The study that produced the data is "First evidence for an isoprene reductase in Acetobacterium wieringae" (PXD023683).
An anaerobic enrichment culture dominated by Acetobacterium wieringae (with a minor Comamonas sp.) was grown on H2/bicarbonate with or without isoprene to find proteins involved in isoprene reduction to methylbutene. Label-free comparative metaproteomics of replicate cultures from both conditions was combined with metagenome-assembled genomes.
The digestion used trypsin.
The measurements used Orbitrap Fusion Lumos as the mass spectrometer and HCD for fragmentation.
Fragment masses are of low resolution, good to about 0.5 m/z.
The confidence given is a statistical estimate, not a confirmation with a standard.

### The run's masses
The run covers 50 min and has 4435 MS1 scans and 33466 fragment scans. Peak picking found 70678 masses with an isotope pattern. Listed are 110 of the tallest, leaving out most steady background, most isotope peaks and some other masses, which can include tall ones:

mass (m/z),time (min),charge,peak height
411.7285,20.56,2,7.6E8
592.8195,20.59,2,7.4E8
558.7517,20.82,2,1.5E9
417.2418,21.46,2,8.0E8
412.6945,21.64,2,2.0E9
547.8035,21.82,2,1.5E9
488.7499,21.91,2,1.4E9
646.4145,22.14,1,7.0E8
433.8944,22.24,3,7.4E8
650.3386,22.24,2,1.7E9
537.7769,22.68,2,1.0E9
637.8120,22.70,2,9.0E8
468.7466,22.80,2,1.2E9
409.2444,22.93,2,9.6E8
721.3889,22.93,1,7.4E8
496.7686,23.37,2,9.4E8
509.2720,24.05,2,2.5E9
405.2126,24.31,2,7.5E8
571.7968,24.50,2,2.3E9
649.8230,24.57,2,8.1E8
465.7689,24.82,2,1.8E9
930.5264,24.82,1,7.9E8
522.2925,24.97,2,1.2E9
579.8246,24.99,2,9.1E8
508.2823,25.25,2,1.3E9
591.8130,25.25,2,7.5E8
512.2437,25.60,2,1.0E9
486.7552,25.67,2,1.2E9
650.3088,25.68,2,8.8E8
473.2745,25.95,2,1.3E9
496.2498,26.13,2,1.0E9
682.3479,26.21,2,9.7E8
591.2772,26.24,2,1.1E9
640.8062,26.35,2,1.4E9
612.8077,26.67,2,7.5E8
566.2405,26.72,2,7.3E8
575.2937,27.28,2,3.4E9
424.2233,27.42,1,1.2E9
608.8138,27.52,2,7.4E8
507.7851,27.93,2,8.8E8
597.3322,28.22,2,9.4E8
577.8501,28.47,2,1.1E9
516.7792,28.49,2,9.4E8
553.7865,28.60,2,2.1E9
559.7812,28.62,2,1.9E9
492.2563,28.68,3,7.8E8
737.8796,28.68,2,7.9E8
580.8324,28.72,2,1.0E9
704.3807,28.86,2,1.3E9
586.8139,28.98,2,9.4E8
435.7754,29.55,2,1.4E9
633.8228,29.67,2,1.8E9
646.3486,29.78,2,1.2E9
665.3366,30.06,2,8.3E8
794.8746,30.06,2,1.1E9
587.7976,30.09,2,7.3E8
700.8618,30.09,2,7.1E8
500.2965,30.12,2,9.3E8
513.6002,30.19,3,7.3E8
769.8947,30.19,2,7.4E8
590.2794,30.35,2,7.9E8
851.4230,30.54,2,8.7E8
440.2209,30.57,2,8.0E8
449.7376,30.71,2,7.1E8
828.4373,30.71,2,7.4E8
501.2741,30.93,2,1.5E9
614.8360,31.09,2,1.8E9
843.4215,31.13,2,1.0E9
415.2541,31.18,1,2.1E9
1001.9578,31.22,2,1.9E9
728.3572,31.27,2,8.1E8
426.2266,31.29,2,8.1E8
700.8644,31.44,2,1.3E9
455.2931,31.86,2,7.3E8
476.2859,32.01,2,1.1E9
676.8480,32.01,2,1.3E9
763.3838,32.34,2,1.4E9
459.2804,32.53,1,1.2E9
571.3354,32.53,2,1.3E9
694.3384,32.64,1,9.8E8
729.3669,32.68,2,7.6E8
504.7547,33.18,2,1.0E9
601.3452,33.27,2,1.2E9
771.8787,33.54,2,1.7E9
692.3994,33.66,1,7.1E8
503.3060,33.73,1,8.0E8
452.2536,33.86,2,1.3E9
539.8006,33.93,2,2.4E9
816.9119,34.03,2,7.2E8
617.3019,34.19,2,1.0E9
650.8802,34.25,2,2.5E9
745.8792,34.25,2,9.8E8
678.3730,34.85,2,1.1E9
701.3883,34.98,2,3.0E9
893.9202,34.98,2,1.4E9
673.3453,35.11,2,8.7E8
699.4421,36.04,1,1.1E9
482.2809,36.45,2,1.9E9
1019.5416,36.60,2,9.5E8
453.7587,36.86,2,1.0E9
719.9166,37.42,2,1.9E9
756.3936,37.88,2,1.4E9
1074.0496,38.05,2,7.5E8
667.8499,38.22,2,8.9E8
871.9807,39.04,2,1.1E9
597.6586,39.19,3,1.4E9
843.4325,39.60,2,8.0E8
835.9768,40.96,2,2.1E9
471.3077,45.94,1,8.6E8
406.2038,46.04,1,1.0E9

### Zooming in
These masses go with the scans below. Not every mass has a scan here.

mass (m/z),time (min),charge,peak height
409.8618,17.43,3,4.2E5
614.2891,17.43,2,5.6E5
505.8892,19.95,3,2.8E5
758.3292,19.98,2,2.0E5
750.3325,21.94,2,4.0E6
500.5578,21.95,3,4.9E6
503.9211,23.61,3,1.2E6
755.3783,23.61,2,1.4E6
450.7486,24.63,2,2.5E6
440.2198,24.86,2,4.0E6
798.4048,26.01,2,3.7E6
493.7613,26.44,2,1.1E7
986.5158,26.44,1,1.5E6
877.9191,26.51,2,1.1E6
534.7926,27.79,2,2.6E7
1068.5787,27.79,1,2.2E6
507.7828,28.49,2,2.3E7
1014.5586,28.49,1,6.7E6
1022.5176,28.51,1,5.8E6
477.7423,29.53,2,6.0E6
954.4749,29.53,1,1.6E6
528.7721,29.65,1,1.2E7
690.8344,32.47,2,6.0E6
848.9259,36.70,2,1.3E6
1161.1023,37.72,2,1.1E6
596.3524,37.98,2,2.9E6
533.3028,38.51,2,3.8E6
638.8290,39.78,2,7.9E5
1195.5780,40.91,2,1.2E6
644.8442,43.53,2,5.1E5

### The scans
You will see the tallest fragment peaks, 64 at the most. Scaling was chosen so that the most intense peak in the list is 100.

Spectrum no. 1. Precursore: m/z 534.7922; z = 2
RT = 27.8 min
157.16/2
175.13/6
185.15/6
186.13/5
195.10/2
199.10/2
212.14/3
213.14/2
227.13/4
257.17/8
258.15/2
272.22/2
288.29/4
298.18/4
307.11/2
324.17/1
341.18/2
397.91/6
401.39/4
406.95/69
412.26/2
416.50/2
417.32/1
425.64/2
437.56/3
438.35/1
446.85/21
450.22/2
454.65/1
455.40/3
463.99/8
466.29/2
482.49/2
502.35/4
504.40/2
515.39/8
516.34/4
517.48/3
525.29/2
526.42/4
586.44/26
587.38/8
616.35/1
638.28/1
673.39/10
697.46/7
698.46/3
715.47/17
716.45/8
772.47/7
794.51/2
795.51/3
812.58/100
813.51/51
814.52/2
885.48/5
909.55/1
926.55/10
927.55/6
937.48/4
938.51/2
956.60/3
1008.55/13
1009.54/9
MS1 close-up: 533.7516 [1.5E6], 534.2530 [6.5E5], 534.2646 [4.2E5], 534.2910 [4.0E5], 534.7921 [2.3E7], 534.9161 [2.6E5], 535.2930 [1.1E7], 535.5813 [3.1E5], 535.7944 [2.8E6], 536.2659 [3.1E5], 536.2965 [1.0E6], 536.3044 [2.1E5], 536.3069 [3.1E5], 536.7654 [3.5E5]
ID: AANPEANIIR
Reliability: firm
Labelled peaks:
y1: 175.13
y2: 288.29
y3: 401.39
y4: 515.39
y5: 586.44
y6: 715.47
y7: 812.58
y7++: 406.95
y8: 926.55
y8++: 463.99
b3: 257.17
y1-H2O: 157.16
y6-H2O: 697.46
y7-H2O: 794.51
y7-NH3: 795.51
y5 isotope: 587.38
y6 isotope: 716.45
y7 isotope: 813.51
y8 isotope: 927.55

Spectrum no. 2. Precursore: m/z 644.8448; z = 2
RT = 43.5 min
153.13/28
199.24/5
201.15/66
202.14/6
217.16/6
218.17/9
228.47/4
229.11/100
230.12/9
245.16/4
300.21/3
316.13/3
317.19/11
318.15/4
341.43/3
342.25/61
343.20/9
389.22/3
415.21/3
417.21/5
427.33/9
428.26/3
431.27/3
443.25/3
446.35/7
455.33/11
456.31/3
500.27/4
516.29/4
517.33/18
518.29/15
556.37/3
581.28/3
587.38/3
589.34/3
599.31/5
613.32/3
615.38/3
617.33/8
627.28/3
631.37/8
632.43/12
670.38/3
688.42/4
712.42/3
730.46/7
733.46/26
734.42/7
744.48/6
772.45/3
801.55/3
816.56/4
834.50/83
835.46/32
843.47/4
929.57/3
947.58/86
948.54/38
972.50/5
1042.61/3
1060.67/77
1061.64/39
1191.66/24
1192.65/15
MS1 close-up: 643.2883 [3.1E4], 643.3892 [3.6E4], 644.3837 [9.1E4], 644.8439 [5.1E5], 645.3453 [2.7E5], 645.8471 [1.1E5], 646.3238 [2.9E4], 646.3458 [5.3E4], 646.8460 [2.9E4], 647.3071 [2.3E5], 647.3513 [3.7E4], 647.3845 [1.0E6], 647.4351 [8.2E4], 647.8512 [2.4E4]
ID: PMIITTDAEVAK
Reliability: firm
Labelled peaks:
y2: 218.17
y3: 317.19
y4: 446.35
y5: 517.33
y6: 632.43
y7: 733.46
y8: 834.50
y9: 947.58
y10: 1060.67
y11: 1191.66
b2: 229.11
b3: 342.25
b4: 455.33
b5: 556.37
b7: 772.45
b8: 843.47
b9: 972.50
y3-NH3: 300.21
y5-NH3: 500.27
y6-NH3: 615.38
y8-H2O: 816.56
y9-H2O: 929.57
y10-H2O: 1042.61
a2: 201.15
a4: 427.33
a7: 744.48
b4 isotope: 456.31
y7 isotope: 734.42
y8 isotope: 835.46
y9 isotope: 948.54
y10 isotope: 1061.64
y11 isotope: 1192.65

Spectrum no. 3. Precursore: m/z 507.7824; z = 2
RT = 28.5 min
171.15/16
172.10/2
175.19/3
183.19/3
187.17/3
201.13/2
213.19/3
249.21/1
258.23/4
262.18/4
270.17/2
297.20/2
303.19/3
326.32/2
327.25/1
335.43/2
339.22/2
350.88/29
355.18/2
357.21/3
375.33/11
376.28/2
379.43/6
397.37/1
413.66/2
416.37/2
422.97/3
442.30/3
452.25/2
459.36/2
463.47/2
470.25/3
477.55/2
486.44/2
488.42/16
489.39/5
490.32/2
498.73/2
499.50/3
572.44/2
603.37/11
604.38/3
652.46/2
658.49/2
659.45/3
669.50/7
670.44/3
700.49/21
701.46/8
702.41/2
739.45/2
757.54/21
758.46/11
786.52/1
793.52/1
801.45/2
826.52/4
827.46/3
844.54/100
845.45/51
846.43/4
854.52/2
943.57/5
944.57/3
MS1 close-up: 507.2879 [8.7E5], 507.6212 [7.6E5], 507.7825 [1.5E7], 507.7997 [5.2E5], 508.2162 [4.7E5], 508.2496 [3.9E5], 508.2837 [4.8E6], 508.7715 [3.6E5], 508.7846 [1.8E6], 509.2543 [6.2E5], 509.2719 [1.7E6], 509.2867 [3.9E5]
ID: AVSGPDIISR
Reliability: firm
Labelled peaks:
y1: 175.19
y2: 262.18
y3: 375.33
y4: 488.42
y5: 603.37
y6: 700.49
y6++: 350.88
y7: 757.54
y7++: 379.43
y8: 844.54
y8++: 422.97
y9: 943.57
b2: 171.15
b3: 258.23
y3-H2O: 357.21
y7-H2O: 739.45
y8-H2O: 826.52
y3 isotope: 376.28
y4 isotope: 489.39
y5 isotope: 604.38
y6 isotope: 701.46
y7 isotope: 758.46
y8 isotope: 845.45
y9 isotope: 944.57

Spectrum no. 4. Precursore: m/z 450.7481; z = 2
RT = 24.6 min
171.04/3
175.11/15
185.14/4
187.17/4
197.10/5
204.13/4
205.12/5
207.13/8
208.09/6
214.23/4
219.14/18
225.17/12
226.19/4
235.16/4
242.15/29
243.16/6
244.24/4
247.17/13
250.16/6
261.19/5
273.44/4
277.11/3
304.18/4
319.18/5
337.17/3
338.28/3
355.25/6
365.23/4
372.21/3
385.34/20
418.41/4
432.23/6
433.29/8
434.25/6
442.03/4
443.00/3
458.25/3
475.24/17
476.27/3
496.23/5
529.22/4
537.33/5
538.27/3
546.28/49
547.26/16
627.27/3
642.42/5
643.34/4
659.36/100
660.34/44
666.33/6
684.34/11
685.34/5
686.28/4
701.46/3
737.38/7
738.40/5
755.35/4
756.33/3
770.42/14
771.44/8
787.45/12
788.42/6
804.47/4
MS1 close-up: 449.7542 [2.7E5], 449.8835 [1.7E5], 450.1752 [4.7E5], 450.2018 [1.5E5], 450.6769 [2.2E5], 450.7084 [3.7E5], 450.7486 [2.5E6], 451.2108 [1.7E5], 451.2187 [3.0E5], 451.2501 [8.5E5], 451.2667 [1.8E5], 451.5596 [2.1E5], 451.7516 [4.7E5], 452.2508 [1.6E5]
ID: IQIAGNER
Reliability: firm
Labelled peaks:
y1: 175.11
y2: 304.18
y4: 475.24
y5: 546.28
y6: 659.36
y7: 787.45
b2: 242.15
b3: 355.25
y4-NH3: 458.25
y5-NH3: 529.22
y7-NH3: 770.42
y7-H2O++: 385.34
b2-NH3: 225.17
b3-H2O: 337.17
a2: 214.23
y4 isotope: 476.27
y5 isotope: 547.26
y6 isotope: 660.34
y7-NH3 isotope: 771.44
y7 isotope: 788.42

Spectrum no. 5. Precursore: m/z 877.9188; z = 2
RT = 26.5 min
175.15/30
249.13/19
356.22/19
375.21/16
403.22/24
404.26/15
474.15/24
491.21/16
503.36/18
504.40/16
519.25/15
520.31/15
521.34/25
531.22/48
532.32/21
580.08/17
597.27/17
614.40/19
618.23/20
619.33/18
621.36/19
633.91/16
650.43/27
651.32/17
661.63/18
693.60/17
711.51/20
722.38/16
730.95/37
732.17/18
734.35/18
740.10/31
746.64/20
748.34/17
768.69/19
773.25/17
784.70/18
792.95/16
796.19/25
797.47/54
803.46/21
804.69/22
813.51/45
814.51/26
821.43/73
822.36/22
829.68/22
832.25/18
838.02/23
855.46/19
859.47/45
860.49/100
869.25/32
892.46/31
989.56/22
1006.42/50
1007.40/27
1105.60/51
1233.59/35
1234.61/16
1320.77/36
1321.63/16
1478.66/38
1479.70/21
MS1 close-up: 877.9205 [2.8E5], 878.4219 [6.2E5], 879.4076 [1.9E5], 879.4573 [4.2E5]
ID: LYGTSQVNASHQMYR
Reliability: firm
Labelled peaks:
y1: 175.15
y4: 597.27
y5: 734.35
y6: 821.43
y7: 892.46
y8: 1006.42
y9: 1105.60
y10: 1233.59
y11: 1320.77
y12++: 711.51
y13: 1478.66
y13++: 740.10
b6: 650.43
b11++: 580.08
y6-H2O: 803.46
a2: 249.13
precursor-H2O++: 869.25
y6 isotope: 822.36
y8 isotope: 1007.40
y10 isotope: 1234.61
y11 isotope: 1321.63
y13 isotope: 1479.70

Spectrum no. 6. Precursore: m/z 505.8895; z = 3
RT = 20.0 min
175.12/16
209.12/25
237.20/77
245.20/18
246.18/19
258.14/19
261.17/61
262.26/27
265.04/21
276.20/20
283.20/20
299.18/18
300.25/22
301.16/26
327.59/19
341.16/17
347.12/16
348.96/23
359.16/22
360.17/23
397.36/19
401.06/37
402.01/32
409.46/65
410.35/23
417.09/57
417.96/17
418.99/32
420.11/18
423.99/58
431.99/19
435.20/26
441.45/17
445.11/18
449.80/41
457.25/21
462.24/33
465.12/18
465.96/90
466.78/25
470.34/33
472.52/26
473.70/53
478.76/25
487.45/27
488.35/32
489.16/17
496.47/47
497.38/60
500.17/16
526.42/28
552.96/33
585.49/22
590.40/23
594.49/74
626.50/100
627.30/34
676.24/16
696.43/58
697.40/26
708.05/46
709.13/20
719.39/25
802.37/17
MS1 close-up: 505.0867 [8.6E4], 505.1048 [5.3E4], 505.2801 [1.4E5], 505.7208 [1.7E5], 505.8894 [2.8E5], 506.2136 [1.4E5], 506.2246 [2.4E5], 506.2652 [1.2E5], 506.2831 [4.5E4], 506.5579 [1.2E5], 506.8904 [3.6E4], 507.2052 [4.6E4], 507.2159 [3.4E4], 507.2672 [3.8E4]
ID: TYM[Oxidation]DGDYKGQHGK
Reliability: firm
Labelled peaks:
y3: 341.16
y5: 526.42
y7++: 409.46
y10++: 552.96
y11++: 626.50
y12++: 708.05
b2: 265.04
b7++: 431.99
a2: 237.20
precursor-H2O+++: 500.17

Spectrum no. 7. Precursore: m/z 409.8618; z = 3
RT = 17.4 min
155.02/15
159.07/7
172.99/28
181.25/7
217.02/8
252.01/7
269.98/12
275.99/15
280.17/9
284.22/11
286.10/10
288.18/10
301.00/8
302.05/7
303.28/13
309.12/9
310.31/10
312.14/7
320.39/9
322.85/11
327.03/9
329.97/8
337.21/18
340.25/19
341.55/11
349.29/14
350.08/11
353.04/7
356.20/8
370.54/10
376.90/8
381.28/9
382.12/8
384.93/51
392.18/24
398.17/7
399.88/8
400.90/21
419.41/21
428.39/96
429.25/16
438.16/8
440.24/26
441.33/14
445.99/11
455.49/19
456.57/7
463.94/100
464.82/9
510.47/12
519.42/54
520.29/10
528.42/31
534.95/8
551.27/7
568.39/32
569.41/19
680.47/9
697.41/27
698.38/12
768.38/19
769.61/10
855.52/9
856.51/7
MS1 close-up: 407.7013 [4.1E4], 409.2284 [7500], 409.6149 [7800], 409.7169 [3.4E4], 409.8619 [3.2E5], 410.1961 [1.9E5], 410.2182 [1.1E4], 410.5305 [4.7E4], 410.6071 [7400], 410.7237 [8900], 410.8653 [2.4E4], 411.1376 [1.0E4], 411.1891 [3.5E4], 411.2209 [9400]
ID: GDEASAEQHRK
Reliability: firm
Labelled peaks:
y2: 303.28
y3: 440.24
y4: 568.39
y5: 697.41
y5++: 349.29
y6: 768.38
y6++: 384.93
y7: 855.52
y7++: 428.39
y8++: 463.94
y9++: 528.42
b2: 172.99
y4-NH3: 551.27
y9-H2O++: 519.42
b2-H2O: 155.02
y7+++ or y2-NH3: 286.10
y5 isotope: 698.38

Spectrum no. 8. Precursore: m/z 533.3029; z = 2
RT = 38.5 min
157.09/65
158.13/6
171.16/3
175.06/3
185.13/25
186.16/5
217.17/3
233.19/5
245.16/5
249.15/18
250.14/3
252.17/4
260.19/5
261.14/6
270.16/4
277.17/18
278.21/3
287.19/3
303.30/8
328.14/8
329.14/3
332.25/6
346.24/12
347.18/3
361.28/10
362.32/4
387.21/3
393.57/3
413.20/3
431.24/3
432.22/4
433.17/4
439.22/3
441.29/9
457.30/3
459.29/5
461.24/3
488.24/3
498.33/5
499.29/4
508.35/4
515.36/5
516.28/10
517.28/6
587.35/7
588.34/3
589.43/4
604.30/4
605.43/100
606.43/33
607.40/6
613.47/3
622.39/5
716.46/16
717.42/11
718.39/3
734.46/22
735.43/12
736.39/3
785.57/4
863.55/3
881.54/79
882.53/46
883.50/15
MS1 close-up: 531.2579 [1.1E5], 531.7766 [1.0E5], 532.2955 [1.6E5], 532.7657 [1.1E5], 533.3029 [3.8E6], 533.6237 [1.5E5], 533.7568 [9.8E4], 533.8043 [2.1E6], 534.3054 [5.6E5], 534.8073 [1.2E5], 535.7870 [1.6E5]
ID: ALFEPFTIK
Reliability: good
Labelled peaks:
y2: 260.19
y3: 361.28
y4: 508.35
y5: 605.43
y6: 734.46
y7: 881.54
y7++: 441.29
b2: 185.13
b3: 332.25
b4: 461.24
y5-H2O: 587.35
y6-H2O: 716.46
y7-H2O: 863.55
a2: 157.09
y3 isotope: 362.32
y5 isotope: 606.43
y6 isotope: 735.43
y7 isotope: 882.53

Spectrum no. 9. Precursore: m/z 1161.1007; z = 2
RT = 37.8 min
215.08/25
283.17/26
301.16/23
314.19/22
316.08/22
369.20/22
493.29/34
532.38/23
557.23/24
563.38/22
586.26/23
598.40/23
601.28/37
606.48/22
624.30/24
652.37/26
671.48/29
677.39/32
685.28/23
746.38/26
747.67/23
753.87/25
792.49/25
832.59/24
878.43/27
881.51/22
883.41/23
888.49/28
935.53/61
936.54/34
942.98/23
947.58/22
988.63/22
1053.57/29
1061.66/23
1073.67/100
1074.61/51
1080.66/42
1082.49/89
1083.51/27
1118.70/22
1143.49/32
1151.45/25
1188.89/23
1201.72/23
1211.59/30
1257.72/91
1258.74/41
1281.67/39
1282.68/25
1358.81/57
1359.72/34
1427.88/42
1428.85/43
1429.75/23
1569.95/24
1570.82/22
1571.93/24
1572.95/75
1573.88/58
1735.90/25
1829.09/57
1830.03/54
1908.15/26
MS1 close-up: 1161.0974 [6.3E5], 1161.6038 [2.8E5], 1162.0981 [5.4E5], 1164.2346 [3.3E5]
ID: none found

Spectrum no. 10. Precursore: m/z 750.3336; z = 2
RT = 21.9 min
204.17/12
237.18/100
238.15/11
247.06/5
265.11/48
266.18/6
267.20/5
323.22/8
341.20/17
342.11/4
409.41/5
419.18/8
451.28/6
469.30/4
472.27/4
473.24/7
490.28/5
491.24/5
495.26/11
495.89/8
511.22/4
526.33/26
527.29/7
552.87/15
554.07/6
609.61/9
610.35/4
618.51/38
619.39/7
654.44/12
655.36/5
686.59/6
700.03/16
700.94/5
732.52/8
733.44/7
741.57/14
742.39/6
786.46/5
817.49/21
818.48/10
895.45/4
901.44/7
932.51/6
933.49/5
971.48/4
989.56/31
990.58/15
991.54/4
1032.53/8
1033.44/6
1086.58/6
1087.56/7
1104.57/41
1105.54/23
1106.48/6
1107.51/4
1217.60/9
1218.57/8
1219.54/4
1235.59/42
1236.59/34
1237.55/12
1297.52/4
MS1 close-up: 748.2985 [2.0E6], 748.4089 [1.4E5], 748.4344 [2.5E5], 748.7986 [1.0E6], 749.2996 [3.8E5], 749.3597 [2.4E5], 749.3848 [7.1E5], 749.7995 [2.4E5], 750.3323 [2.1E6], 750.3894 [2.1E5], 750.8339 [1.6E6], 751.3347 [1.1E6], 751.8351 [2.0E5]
Relative to scan 6, this peptide measures about 15.99 Da lighter. Shared peaks include scan 6's b2, y3, y5, y7++ and y10++. Shifted by that mass, divided by the ion's charge: that scan's y11++ to 618.51, y12++ to 700.03.
ID: TYMDGDYKGQHGK
Reliability: firm
Labelled peaks:
y2: 204.17
y3: 341.20
y4: 469.30
y5: 526.33
y6: 654.44
y7: 817.49
y7++: 409.41
y8: 932.51
y9: 989.56
y9++: 495.26
y10: 1104.57
y10++: 552.87
y11: 1235.59
y11++: 618.51
y12++: 700.03
b2: 265.11
b4: 511.22
y3-H2O: 323.22
y4-H2O: 451.28
y9-H2O: 971.48
y10-H2O: 1086.58
y10-NH3: 1087.56
y11-H2O: 1217.60
b2-H2O: 247.06
a2: 237.18
precursor-H2O++: 741.57
y5 isotope: 527.29
y7 isotope: 818.48
y9 isotope: 990.58
y10 isotope: 1105.54
y11 isotope: 1236.59

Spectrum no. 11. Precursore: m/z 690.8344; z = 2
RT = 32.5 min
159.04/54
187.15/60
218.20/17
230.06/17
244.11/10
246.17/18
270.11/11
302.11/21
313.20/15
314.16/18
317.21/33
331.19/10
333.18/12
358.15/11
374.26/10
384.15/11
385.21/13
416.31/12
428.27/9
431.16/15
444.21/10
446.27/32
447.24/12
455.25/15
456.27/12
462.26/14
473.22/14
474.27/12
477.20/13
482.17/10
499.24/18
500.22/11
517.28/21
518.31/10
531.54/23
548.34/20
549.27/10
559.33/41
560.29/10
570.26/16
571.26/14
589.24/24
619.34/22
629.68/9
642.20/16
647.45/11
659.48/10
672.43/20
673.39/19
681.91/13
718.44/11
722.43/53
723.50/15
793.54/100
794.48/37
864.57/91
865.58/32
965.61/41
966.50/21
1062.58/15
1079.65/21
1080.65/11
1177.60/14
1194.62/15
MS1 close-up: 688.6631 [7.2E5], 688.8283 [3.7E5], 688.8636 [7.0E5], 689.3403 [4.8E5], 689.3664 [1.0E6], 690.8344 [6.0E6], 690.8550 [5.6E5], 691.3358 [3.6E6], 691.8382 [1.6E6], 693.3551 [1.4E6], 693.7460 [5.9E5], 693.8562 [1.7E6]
ID: DADNTAAYLEAVK
Reliability: firm
Labelled peaks:
y2: 246.17
y3: 317.21
y4: 446.27
y5: 559.33
y6: 722.43
y7: 793.54
y8: 864.57
y9: 965.61
y10: 1079.65
y11: 1194.62
b2: 187.15
b3: 302.11
b4: 416.31
b5: 517.28
y4-H2O: 428.27
y10-NH3: 1062.58
y11-NH3: 1177.60
b5-H2O: 499.24
b6-H2O: 570.26
b7-NH3: 642.20
a2: 159.04
precursor-H2O++: 681.91
y4 isotope: 447.24
y5 isotope: 560.29
y6 isotope: 723.50
y7 isotope: 794.48
y8 isotope: 865.58
y9 isotope: 966.50
y10 isotope: 1080.65

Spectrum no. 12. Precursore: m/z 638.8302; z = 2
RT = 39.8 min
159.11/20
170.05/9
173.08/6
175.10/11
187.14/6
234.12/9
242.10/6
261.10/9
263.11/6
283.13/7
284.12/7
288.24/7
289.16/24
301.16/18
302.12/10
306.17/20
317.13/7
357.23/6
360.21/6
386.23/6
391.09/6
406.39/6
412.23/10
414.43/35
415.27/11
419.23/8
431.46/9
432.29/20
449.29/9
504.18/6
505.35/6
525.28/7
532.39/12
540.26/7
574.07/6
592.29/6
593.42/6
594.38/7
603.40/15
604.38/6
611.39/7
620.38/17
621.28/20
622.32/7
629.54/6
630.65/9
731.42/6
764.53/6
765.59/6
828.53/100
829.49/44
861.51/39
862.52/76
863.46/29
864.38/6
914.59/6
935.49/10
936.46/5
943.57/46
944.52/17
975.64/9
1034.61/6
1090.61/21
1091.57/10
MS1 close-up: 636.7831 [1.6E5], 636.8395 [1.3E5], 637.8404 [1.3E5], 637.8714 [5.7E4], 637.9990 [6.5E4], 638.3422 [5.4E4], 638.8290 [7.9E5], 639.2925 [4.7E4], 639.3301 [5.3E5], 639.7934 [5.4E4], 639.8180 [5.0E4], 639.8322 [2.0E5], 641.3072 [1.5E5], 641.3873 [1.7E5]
ID: WFDPQAIMLR
Reliability: firm
Labelled peaks:
y1: 175.10
y2: 288.24
y3: 419.23
y4: 532.39
y5: 603.40
y6: 731.42
y7: 828.53
y8: 943.57
y9: 1090.61
b3: 449.29
b2-NH3: 317.13
a2: 306.17
y5 isotope: 604.38
y7 isotope: 829.49
y8 isotope: 944.52
y9 isotope: 1091.57

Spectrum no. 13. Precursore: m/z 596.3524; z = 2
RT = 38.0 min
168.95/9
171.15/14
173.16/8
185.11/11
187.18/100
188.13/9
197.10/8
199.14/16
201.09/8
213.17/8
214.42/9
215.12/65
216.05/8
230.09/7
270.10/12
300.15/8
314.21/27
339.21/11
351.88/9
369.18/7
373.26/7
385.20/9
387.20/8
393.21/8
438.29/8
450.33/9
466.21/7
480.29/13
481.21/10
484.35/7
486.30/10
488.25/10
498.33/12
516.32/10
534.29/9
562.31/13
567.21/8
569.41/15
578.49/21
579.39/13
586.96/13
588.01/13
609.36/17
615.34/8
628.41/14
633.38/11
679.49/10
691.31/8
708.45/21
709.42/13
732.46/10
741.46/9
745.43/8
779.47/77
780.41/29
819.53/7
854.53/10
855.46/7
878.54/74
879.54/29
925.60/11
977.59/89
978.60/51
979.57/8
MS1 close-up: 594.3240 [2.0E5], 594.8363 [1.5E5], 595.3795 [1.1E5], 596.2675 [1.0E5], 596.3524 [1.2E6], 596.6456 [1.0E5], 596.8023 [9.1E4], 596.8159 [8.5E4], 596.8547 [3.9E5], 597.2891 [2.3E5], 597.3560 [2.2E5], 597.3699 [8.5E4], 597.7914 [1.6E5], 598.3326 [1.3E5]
ID: TIVVAVESFVK
Reliability: firm
Labelled peaks:
y3: 393.21
y4: 480.29
y5: 609.36
y6: 708.45
y7: 779.47
y8: 878.54
y9: 977.59
b2: 215.12
b3: 314.21
b5: 484.35
y6-NH3: 691.31
b2-H2O: 197.10
b5-H2O: 466.21
a2: 187.18
y6 isotope: 709.42
y7 isotope: 780.41
y8 isotope: 879.54
y9 isotope: 978.60

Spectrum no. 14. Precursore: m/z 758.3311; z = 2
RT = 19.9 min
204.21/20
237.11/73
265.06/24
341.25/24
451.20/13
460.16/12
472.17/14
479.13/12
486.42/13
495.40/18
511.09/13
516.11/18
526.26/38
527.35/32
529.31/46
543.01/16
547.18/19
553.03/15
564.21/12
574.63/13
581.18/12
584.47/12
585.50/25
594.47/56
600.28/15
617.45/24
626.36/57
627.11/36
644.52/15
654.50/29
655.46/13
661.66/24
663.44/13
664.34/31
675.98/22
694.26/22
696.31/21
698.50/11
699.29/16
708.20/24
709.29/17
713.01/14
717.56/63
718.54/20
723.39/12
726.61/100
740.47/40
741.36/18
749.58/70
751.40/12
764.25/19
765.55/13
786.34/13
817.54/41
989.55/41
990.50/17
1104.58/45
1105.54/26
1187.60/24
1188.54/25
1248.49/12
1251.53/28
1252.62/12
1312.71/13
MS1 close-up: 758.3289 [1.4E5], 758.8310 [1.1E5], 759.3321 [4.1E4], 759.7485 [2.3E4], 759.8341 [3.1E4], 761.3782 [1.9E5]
Same neutral mass as scan 6, at another charge and at about the same time. Recurring here: that scan's b2, y3, y5, y10++, y11++ and y12++.
ID: TYM[Oxidation]DGDYKGQHGK
Reliability: firm
Labelled peaks:
y2: 204.21
y3: 341.25
y5: 526.26
y6: 654.50
y7: 817.54
y9: 989.55
y9++: 495.40
y10: 1104.58
y10++: 553.03
y11: 1251.53
y11++: 626.36
y12++: 708.20
b2: 265.06
b5: 584.47
b6: 699.29
b11: 1312.71
a2: 237.11
precursor-H2O++: 749.58
y6 isotope: 655.46
y10 isotope: 1105.54
y11 isotope: 1252.62

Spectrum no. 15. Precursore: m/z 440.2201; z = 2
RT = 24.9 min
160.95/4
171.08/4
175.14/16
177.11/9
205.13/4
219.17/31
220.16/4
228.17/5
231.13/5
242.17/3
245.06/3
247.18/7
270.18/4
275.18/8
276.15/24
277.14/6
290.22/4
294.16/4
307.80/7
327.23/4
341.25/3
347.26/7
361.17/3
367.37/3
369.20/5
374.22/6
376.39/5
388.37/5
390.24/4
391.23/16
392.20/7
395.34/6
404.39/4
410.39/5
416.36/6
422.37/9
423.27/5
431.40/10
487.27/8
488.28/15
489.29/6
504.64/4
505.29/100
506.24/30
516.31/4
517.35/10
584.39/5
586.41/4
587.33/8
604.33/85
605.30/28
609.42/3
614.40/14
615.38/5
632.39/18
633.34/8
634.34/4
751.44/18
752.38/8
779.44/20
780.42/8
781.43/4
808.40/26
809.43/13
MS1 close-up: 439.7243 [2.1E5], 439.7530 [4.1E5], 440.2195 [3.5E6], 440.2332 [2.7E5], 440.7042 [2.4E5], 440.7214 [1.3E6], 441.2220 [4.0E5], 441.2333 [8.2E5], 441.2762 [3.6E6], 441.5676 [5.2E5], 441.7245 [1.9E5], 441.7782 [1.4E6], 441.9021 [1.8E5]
ID: AGFVNTDR
Reliability: firm
Labelled peaks:
y1: 175.14
y2: 290.22
y3: 391.23
y4: 505.29
y5: 604.33
y6: 751.44
y7: 808.40
b3: 276.15
b5: 489.29
y3-NH3: 374.22
y4-H2O: 487.27
y4-NH3: 488.28
y5-H2O: 586.41
y5-NH3: 587.33
a4: 347.26
precursor-H2O++: 431.40
y4 isotope: 506.24
y5 isotope: 605.30
y6 isotope: 752.38
y7 isotope: 809.43

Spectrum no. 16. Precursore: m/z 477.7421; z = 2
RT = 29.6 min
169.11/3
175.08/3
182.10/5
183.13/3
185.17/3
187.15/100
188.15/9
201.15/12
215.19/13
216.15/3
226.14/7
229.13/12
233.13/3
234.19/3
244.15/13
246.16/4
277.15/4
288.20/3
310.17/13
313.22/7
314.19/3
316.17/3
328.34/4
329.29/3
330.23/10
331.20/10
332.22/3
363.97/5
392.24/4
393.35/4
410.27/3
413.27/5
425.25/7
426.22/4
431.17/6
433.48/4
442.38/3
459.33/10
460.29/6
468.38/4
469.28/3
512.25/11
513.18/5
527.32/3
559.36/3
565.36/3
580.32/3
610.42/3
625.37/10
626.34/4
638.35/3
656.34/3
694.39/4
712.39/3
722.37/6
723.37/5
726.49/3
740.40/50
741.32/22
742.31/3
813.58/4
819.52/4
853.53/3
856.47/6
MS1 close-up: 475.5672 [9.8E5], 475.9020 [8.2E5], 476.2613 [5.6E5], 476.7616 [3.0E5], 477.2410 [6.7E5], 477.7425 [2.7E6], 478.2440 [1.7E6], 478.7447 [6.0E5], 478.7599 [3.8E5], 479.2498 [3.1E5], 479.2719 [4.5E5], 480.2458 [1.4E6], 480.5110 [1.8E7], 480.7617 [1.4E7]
ID: TIDLSDKY
Reliability: firm
Labelled peaks:
y1: 182.10
y2: 310.17
y4: 512.25
y5: 625.37
y6: 740.40
y7: 853.53
b2: 215.19
b3: 330.23
y6-H2O: 722.37
a2: 187.15
y4 isotope: 513.18
y5 isotope: 626.34
y6 isotope: 741.32

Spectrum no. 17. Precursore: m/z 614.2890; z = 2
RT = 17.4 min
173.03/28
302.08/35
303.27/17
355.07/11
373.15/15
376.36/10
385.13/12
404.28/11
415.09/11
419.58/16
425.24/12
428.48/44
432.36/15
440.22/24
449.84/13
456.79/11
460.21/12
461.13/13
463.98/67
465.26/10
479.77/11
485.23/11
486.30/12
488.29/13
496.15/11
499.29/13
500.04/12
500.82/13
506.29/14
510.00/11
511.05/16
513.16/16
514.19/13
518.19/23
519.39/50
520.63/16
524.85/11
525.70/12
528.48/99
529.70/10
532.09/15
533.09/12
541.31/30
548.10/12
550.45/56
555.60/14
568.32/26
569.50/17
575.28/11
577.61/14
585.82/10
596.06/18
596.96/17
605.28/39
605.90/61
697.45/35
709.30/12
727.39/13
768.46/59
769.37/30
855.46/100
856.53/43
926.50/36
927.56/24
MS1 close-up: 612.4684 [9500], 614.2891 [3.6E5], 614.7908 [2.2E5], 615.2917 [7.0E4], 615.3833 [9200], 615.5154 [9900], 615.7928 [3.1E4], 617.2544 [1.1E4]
Same neutral mass as scan 7, at another charge and at about the same time. The peaks in common include that scan's y3, y4, y5, y6, y7, y7++, y8++ and y9++.
ID: GDEASAEQHRK
Reliability: firm
Labelled peaks:
y2: 303.27
y3: 440.22
y4: 568.32
y5: 697.45
y6: 768.46
y7: 855.46
y7++: 428.48
y8: 926.50
y8++: 463.98
y9++: 528.48
y10++: 585.82
b2: 173.03
b3: 302.08
b4: 373.15
b5: 460.21
b4-H2O: 355.07
b6-H2O: 513.16
precursor-H2O++: 605.28
y6 isotope: 769.37
y7 isotope: 856.53
y8 isotope: 927.56

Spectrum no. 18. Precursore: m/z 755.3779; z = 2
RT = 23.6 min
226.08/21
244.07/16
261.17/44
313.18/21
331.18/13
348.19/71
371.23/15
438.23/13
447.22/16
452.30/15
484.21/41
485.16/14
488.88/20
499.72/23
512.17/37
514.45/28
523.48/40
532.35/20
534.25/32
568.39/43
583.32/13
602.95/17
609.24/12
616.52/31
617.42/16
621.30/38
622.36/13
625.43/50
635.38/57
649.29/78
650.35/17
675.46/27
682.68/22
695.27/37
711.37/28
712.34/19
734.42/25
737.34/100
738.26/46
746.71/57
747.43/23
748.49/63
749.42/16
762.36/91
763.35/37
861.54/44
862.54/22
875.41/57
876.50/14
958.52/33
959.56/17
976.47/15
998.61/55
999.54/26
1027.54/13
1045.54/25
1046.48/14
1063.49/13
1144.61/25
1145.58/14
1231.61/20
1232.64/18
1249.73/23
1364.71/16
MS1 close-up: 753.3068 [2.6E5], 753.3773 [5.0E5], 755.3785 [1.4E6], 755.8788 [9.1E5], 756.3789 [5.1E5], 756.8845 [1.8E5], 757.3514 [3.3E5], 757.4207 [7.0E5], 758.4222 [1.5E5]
ID: MENHHIITSVSNK
Reliability: firm
Labelled peaks:
y3: 348.19
y4: 447.22
y5: 534.25
y6: 635.38
y7: 748.49
y8: 861.54
y9: 998.61
y9++: 499.72
y10++: 568.39
y11: 1249.73
b4: 512.17
b5: 649.29
b6: 762.36
b7: 875.41
b7++: 438.23
b8: 976.47
b8++: 488.88
b9: 1063.49
b9++: 532.35
y3-NH3: 331.18
b8-H2O: 958.52
b9-H2O: 1045.54
b10-H2O: 1144.61
b11-H2O: 1231.61
a4: 484.21
a5: 621.30
a6: 734.42
y2-NH3 or b2-NH3: 244.07
y2 or b2: 261.17
y11++ or b11++: 625.43
precursor-H2O++: 746.71
b5 isotope: 650.35
y7 isotope: 749.42
b6 isotope: 763.35
y8 isotope: 862.54
b7 isotope: 876.50
b8-H2O isotope: 959.56
y9 isotope: 999.54

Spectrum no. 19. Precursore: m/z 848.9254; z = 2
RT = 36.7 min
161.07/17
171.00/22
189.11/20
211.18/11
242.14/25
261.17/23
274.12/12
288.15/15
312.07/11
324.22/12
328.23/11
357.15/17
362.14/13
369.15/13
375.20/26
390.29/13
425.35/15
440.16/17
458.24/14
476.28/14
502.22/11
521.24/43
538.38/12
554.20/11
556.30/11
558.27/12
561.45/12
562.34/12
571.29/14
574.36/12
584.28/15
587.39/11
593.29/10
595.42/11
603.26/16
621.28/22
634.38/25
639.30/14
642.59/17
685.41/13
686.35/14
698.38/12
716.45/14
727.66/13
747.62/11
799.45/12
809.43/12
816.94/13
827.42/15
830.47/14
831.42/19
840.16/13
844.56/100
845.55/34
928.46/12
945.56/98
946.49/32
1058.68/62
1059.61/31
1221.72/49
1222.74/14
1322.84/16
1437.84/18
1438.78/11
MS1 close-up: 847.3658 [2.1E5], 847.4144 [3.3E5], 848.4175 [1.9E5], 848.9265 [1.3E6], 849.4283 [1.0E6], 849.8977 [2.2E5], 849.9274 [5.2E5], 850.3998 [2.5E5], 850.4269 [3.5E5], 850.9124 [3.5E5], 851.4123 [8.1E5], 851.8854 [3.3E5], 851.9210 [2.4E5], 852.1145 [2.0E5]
ID: TSADTYITPLIMENK
Reliability: firm
Labelled peaks:
y2: 261.17
y3: 390.29
y4: 521.24
y5: 634.38
y7: 844.56
y8: 945.56
y9: 1058.68
y10: 1221.72
y11: 1322.84
y12: 1437.84
b2: 189.11
b4: 375.20
b5: 476.28
b6: 639.30
b3-H2O: 242.14
b4-H2O: 357.15
b5-H2O: 458.24
b6-H2O: 621.28
a2: 161.07
precursor-H2O++: 840.16
y7 isotope: 845.55
y8 isotope: 946.49
y9 isotope: 1059.61
y10 isotope: 1222.74
y12 isotope: 1438.78

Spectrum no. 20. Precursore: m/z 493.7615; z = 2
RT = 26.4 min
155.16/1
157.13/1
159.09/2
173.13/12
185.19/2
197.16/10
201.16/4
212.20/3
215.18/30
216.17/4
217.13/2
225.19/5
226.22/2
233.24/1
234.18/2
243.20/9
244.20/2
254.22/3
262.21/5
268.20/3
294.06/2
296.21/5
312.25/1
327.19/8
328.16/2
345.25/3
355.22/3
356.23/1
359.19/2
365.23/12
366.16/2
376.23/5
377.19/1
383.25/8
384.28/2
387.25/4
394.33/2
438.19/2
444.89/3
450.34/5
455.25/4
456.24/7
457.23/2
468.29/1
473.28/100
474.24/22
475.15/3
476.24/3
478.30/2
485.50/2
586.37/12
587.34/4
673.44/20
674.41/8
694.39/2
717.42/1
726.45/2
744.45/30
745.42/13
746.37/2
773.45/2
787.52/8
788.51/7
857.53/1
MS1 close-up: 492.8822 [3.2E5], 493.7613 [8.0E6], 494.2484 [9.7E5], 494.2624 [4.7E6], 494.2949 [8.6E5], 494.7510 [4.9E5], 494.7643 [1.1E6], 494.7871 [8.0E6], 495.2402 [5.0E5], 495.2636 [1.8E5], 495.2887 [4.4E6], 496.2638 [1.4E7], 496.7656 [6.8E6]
ID: ELASIPNDK
Reliability: firm
Labelled peaks:
y2: 262.21
y3: 376.23
y4: 473.28
y5: 586.37
y6: 673.44
y7: 744.45
b2: 243.20
y3-NH3: 359.19
y4-H2O: 455.25
y4-NH3: 456.24
y7-H2O: 726.45
b2-H2O: 225.19
b3-H2O: 296.21
b4-H2O: 383.25
a2: 215.18
y3 isotope: 377.19
b4-H2O isotope: 384.28
y4-NH3 isotope: 457.23
y4 isotope: 474.24
y5 isotope: 587.34
y6 isotope: 674.41
y7 isotope: 745.42

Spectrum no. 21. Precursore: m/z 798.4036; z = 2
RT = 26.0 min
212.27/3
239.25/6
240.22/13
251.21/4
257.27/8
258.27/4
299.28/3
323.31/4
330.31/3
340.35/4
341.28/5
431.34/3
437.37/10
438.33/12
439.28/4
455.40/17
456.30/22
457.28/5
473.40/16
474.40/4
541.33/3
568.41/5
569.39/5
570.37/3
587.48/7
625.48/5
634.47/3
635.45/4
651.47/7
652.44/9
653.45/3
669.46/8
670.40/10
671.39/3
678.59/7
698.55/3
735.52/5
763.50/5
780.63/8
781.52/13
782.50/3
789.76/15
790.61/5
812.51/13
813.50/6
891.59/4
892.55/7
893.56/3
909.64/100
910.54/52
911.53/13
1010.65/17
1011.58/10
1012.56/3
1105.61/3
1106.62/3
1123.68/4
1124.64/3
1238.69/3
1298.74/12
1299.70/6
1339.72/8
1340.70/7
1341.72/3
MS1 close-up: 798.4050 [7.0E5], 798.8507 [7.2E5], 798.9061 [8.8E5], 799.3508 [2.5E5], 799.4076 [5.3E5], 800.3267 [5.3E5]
ID: QQTDLTPPQNPTQK
Reliability: firm
Labelled peaks:
y5: 587.48
y7: 812.51
y8: 909.64
y9: 1010.65
y11: 1238.69
y12: 1339.72
y6-NH3: 698.55
y8-H2O: 891.59
y8-NH3: 892.55
b2-H2O: 239.25
b2-NH3: 240.22
b3-H2O: 340.35
b3-NH3: 341.28
b4-NH3: 456.30
b5-H2O: 568.41
b6-H2O: 669.46
b6-NH3: 670.40
b10-H2O: 1105.61
a3: 330.31
y4 or b4: 473.40
precursor-H2O++: 789.76
b4-NH3 isotope: 457.28
b6-NH3 isotope: 671.39
y7 isotope: 813.50
y8-NH3 isotope: 893.56
y8 isotope: 910.54
y9 isotope: 1011.58
y12 isotope: 1340.70

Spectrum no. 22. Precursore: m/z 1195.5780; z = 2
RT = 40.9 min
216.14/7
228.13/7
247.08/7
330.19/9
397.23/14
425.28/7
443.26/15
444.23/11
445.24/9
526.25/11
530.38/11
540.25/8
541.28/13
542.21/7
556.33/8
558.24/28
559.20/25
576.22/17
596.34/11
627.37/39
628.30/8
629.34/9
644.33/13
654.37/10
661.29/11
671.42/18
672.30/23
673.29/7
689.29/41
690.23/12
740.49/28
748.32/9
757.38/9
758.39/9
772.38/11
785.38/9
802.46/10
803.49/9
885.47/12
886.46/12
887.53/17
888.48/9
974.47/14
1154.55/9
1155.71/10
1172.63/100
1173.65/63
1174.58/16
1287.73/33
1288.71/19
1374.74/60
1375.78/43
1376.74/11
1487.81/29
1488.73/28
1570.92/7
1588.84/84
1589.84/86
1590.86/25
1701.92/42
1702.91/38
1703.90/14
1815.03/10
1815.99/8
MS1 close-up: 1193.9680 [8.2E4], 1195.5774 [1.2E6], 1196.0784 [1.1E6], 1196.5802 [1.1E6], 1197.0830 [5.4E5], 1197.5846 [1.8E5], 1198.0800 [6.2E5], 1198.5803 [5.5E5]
ID: MDSQNLITLSDPTSFITESYK
Reliability: firm
Labelled peaks:
y3: 397.23
y4: 526.25
y5: 627.37
y6: 740.49
y7: 887.53
y8: 974.47
y10: 1172.63
y11: 1287.73
y11++: 644.33
y12: 1374.74
y13: 1487.81
y14: 1588.84
y15: 1701.92
y16: 1815.03
b2: 247.08
b5: 576.22
b6: 689.29
b7: 802.46
y10-H2O: 1154.55
y10-NH3: 1155.71
y14-H2O: 1570.92
b5-H2O: 558.24
b6-H2O: 671.42
b6-NH3: 672.30
b7-NH3: 785.38
b8-H2O: 885.47
a6: 661.29
y5 isotope: 628.30
b6-NH3 isotope: 673.29
b6 isotope: 690.23
y7 isotope: 888.48
y10 isotope: 1173.65
y11 isotope: 1288.71
y12 isotope: 1375.78
y13 isotope: 1488.73
y14 isotope: 1589.84
y15 isotope: 1702.91
y16 isotope: 1815.99

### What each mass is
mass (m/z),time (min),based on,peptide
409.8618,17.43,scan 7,GDEASAEQHRK
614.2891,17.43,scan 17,GDEASAEQHRK
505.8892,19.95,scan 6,TYM[Oxidation]DGDYKGQHGK
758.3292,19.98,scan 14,TYM[Oxidation]DGDYKGQHGK
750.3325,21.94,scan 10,TYMDGDYKGQHGK
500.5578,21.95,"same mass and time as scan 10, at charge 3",TYMDGDYKGQHGK
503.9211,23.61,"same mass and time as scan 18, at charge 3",MENHHIITSVSNK
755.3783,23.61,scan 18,MENHHIITSVSNK
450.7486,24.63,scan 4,IQIAGNER
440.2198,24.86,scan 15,AGFVNTDR
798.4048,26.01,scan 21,QQTDLTPPQNPTQK
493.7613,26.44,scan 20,ELASIPNDK
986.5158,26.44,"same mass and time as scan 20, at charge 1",ELASIPNDK
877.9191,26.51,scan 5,LYGTSQVNASHQMYR
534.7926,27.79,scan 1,AANPEANIIR
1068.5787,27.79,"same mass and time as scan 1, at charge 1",AANPEANIIR
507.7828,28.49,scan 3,AVSGPDIISR
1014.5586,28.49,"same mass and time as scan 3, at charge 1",AVSGPDIISR
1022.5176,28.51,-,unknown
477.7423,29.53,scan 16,TIDLSDKY
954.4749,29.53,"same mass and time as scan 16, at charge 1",TIDLSDKY
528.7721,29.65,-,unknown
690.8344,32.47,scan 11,DADNTAAYLEAVK
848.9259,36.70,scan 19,TSADTYITPLIMENK
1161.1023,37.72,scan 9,unknown
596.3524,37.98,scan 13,TIVVAVESFVK
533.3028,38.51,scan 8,ALFEPFTIK
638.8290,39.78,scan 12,WFDPQAIMLR
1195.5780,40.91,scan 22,MDSQNLITLSDPTSFITESYK
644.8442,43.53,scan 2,PMIITTDAEVAK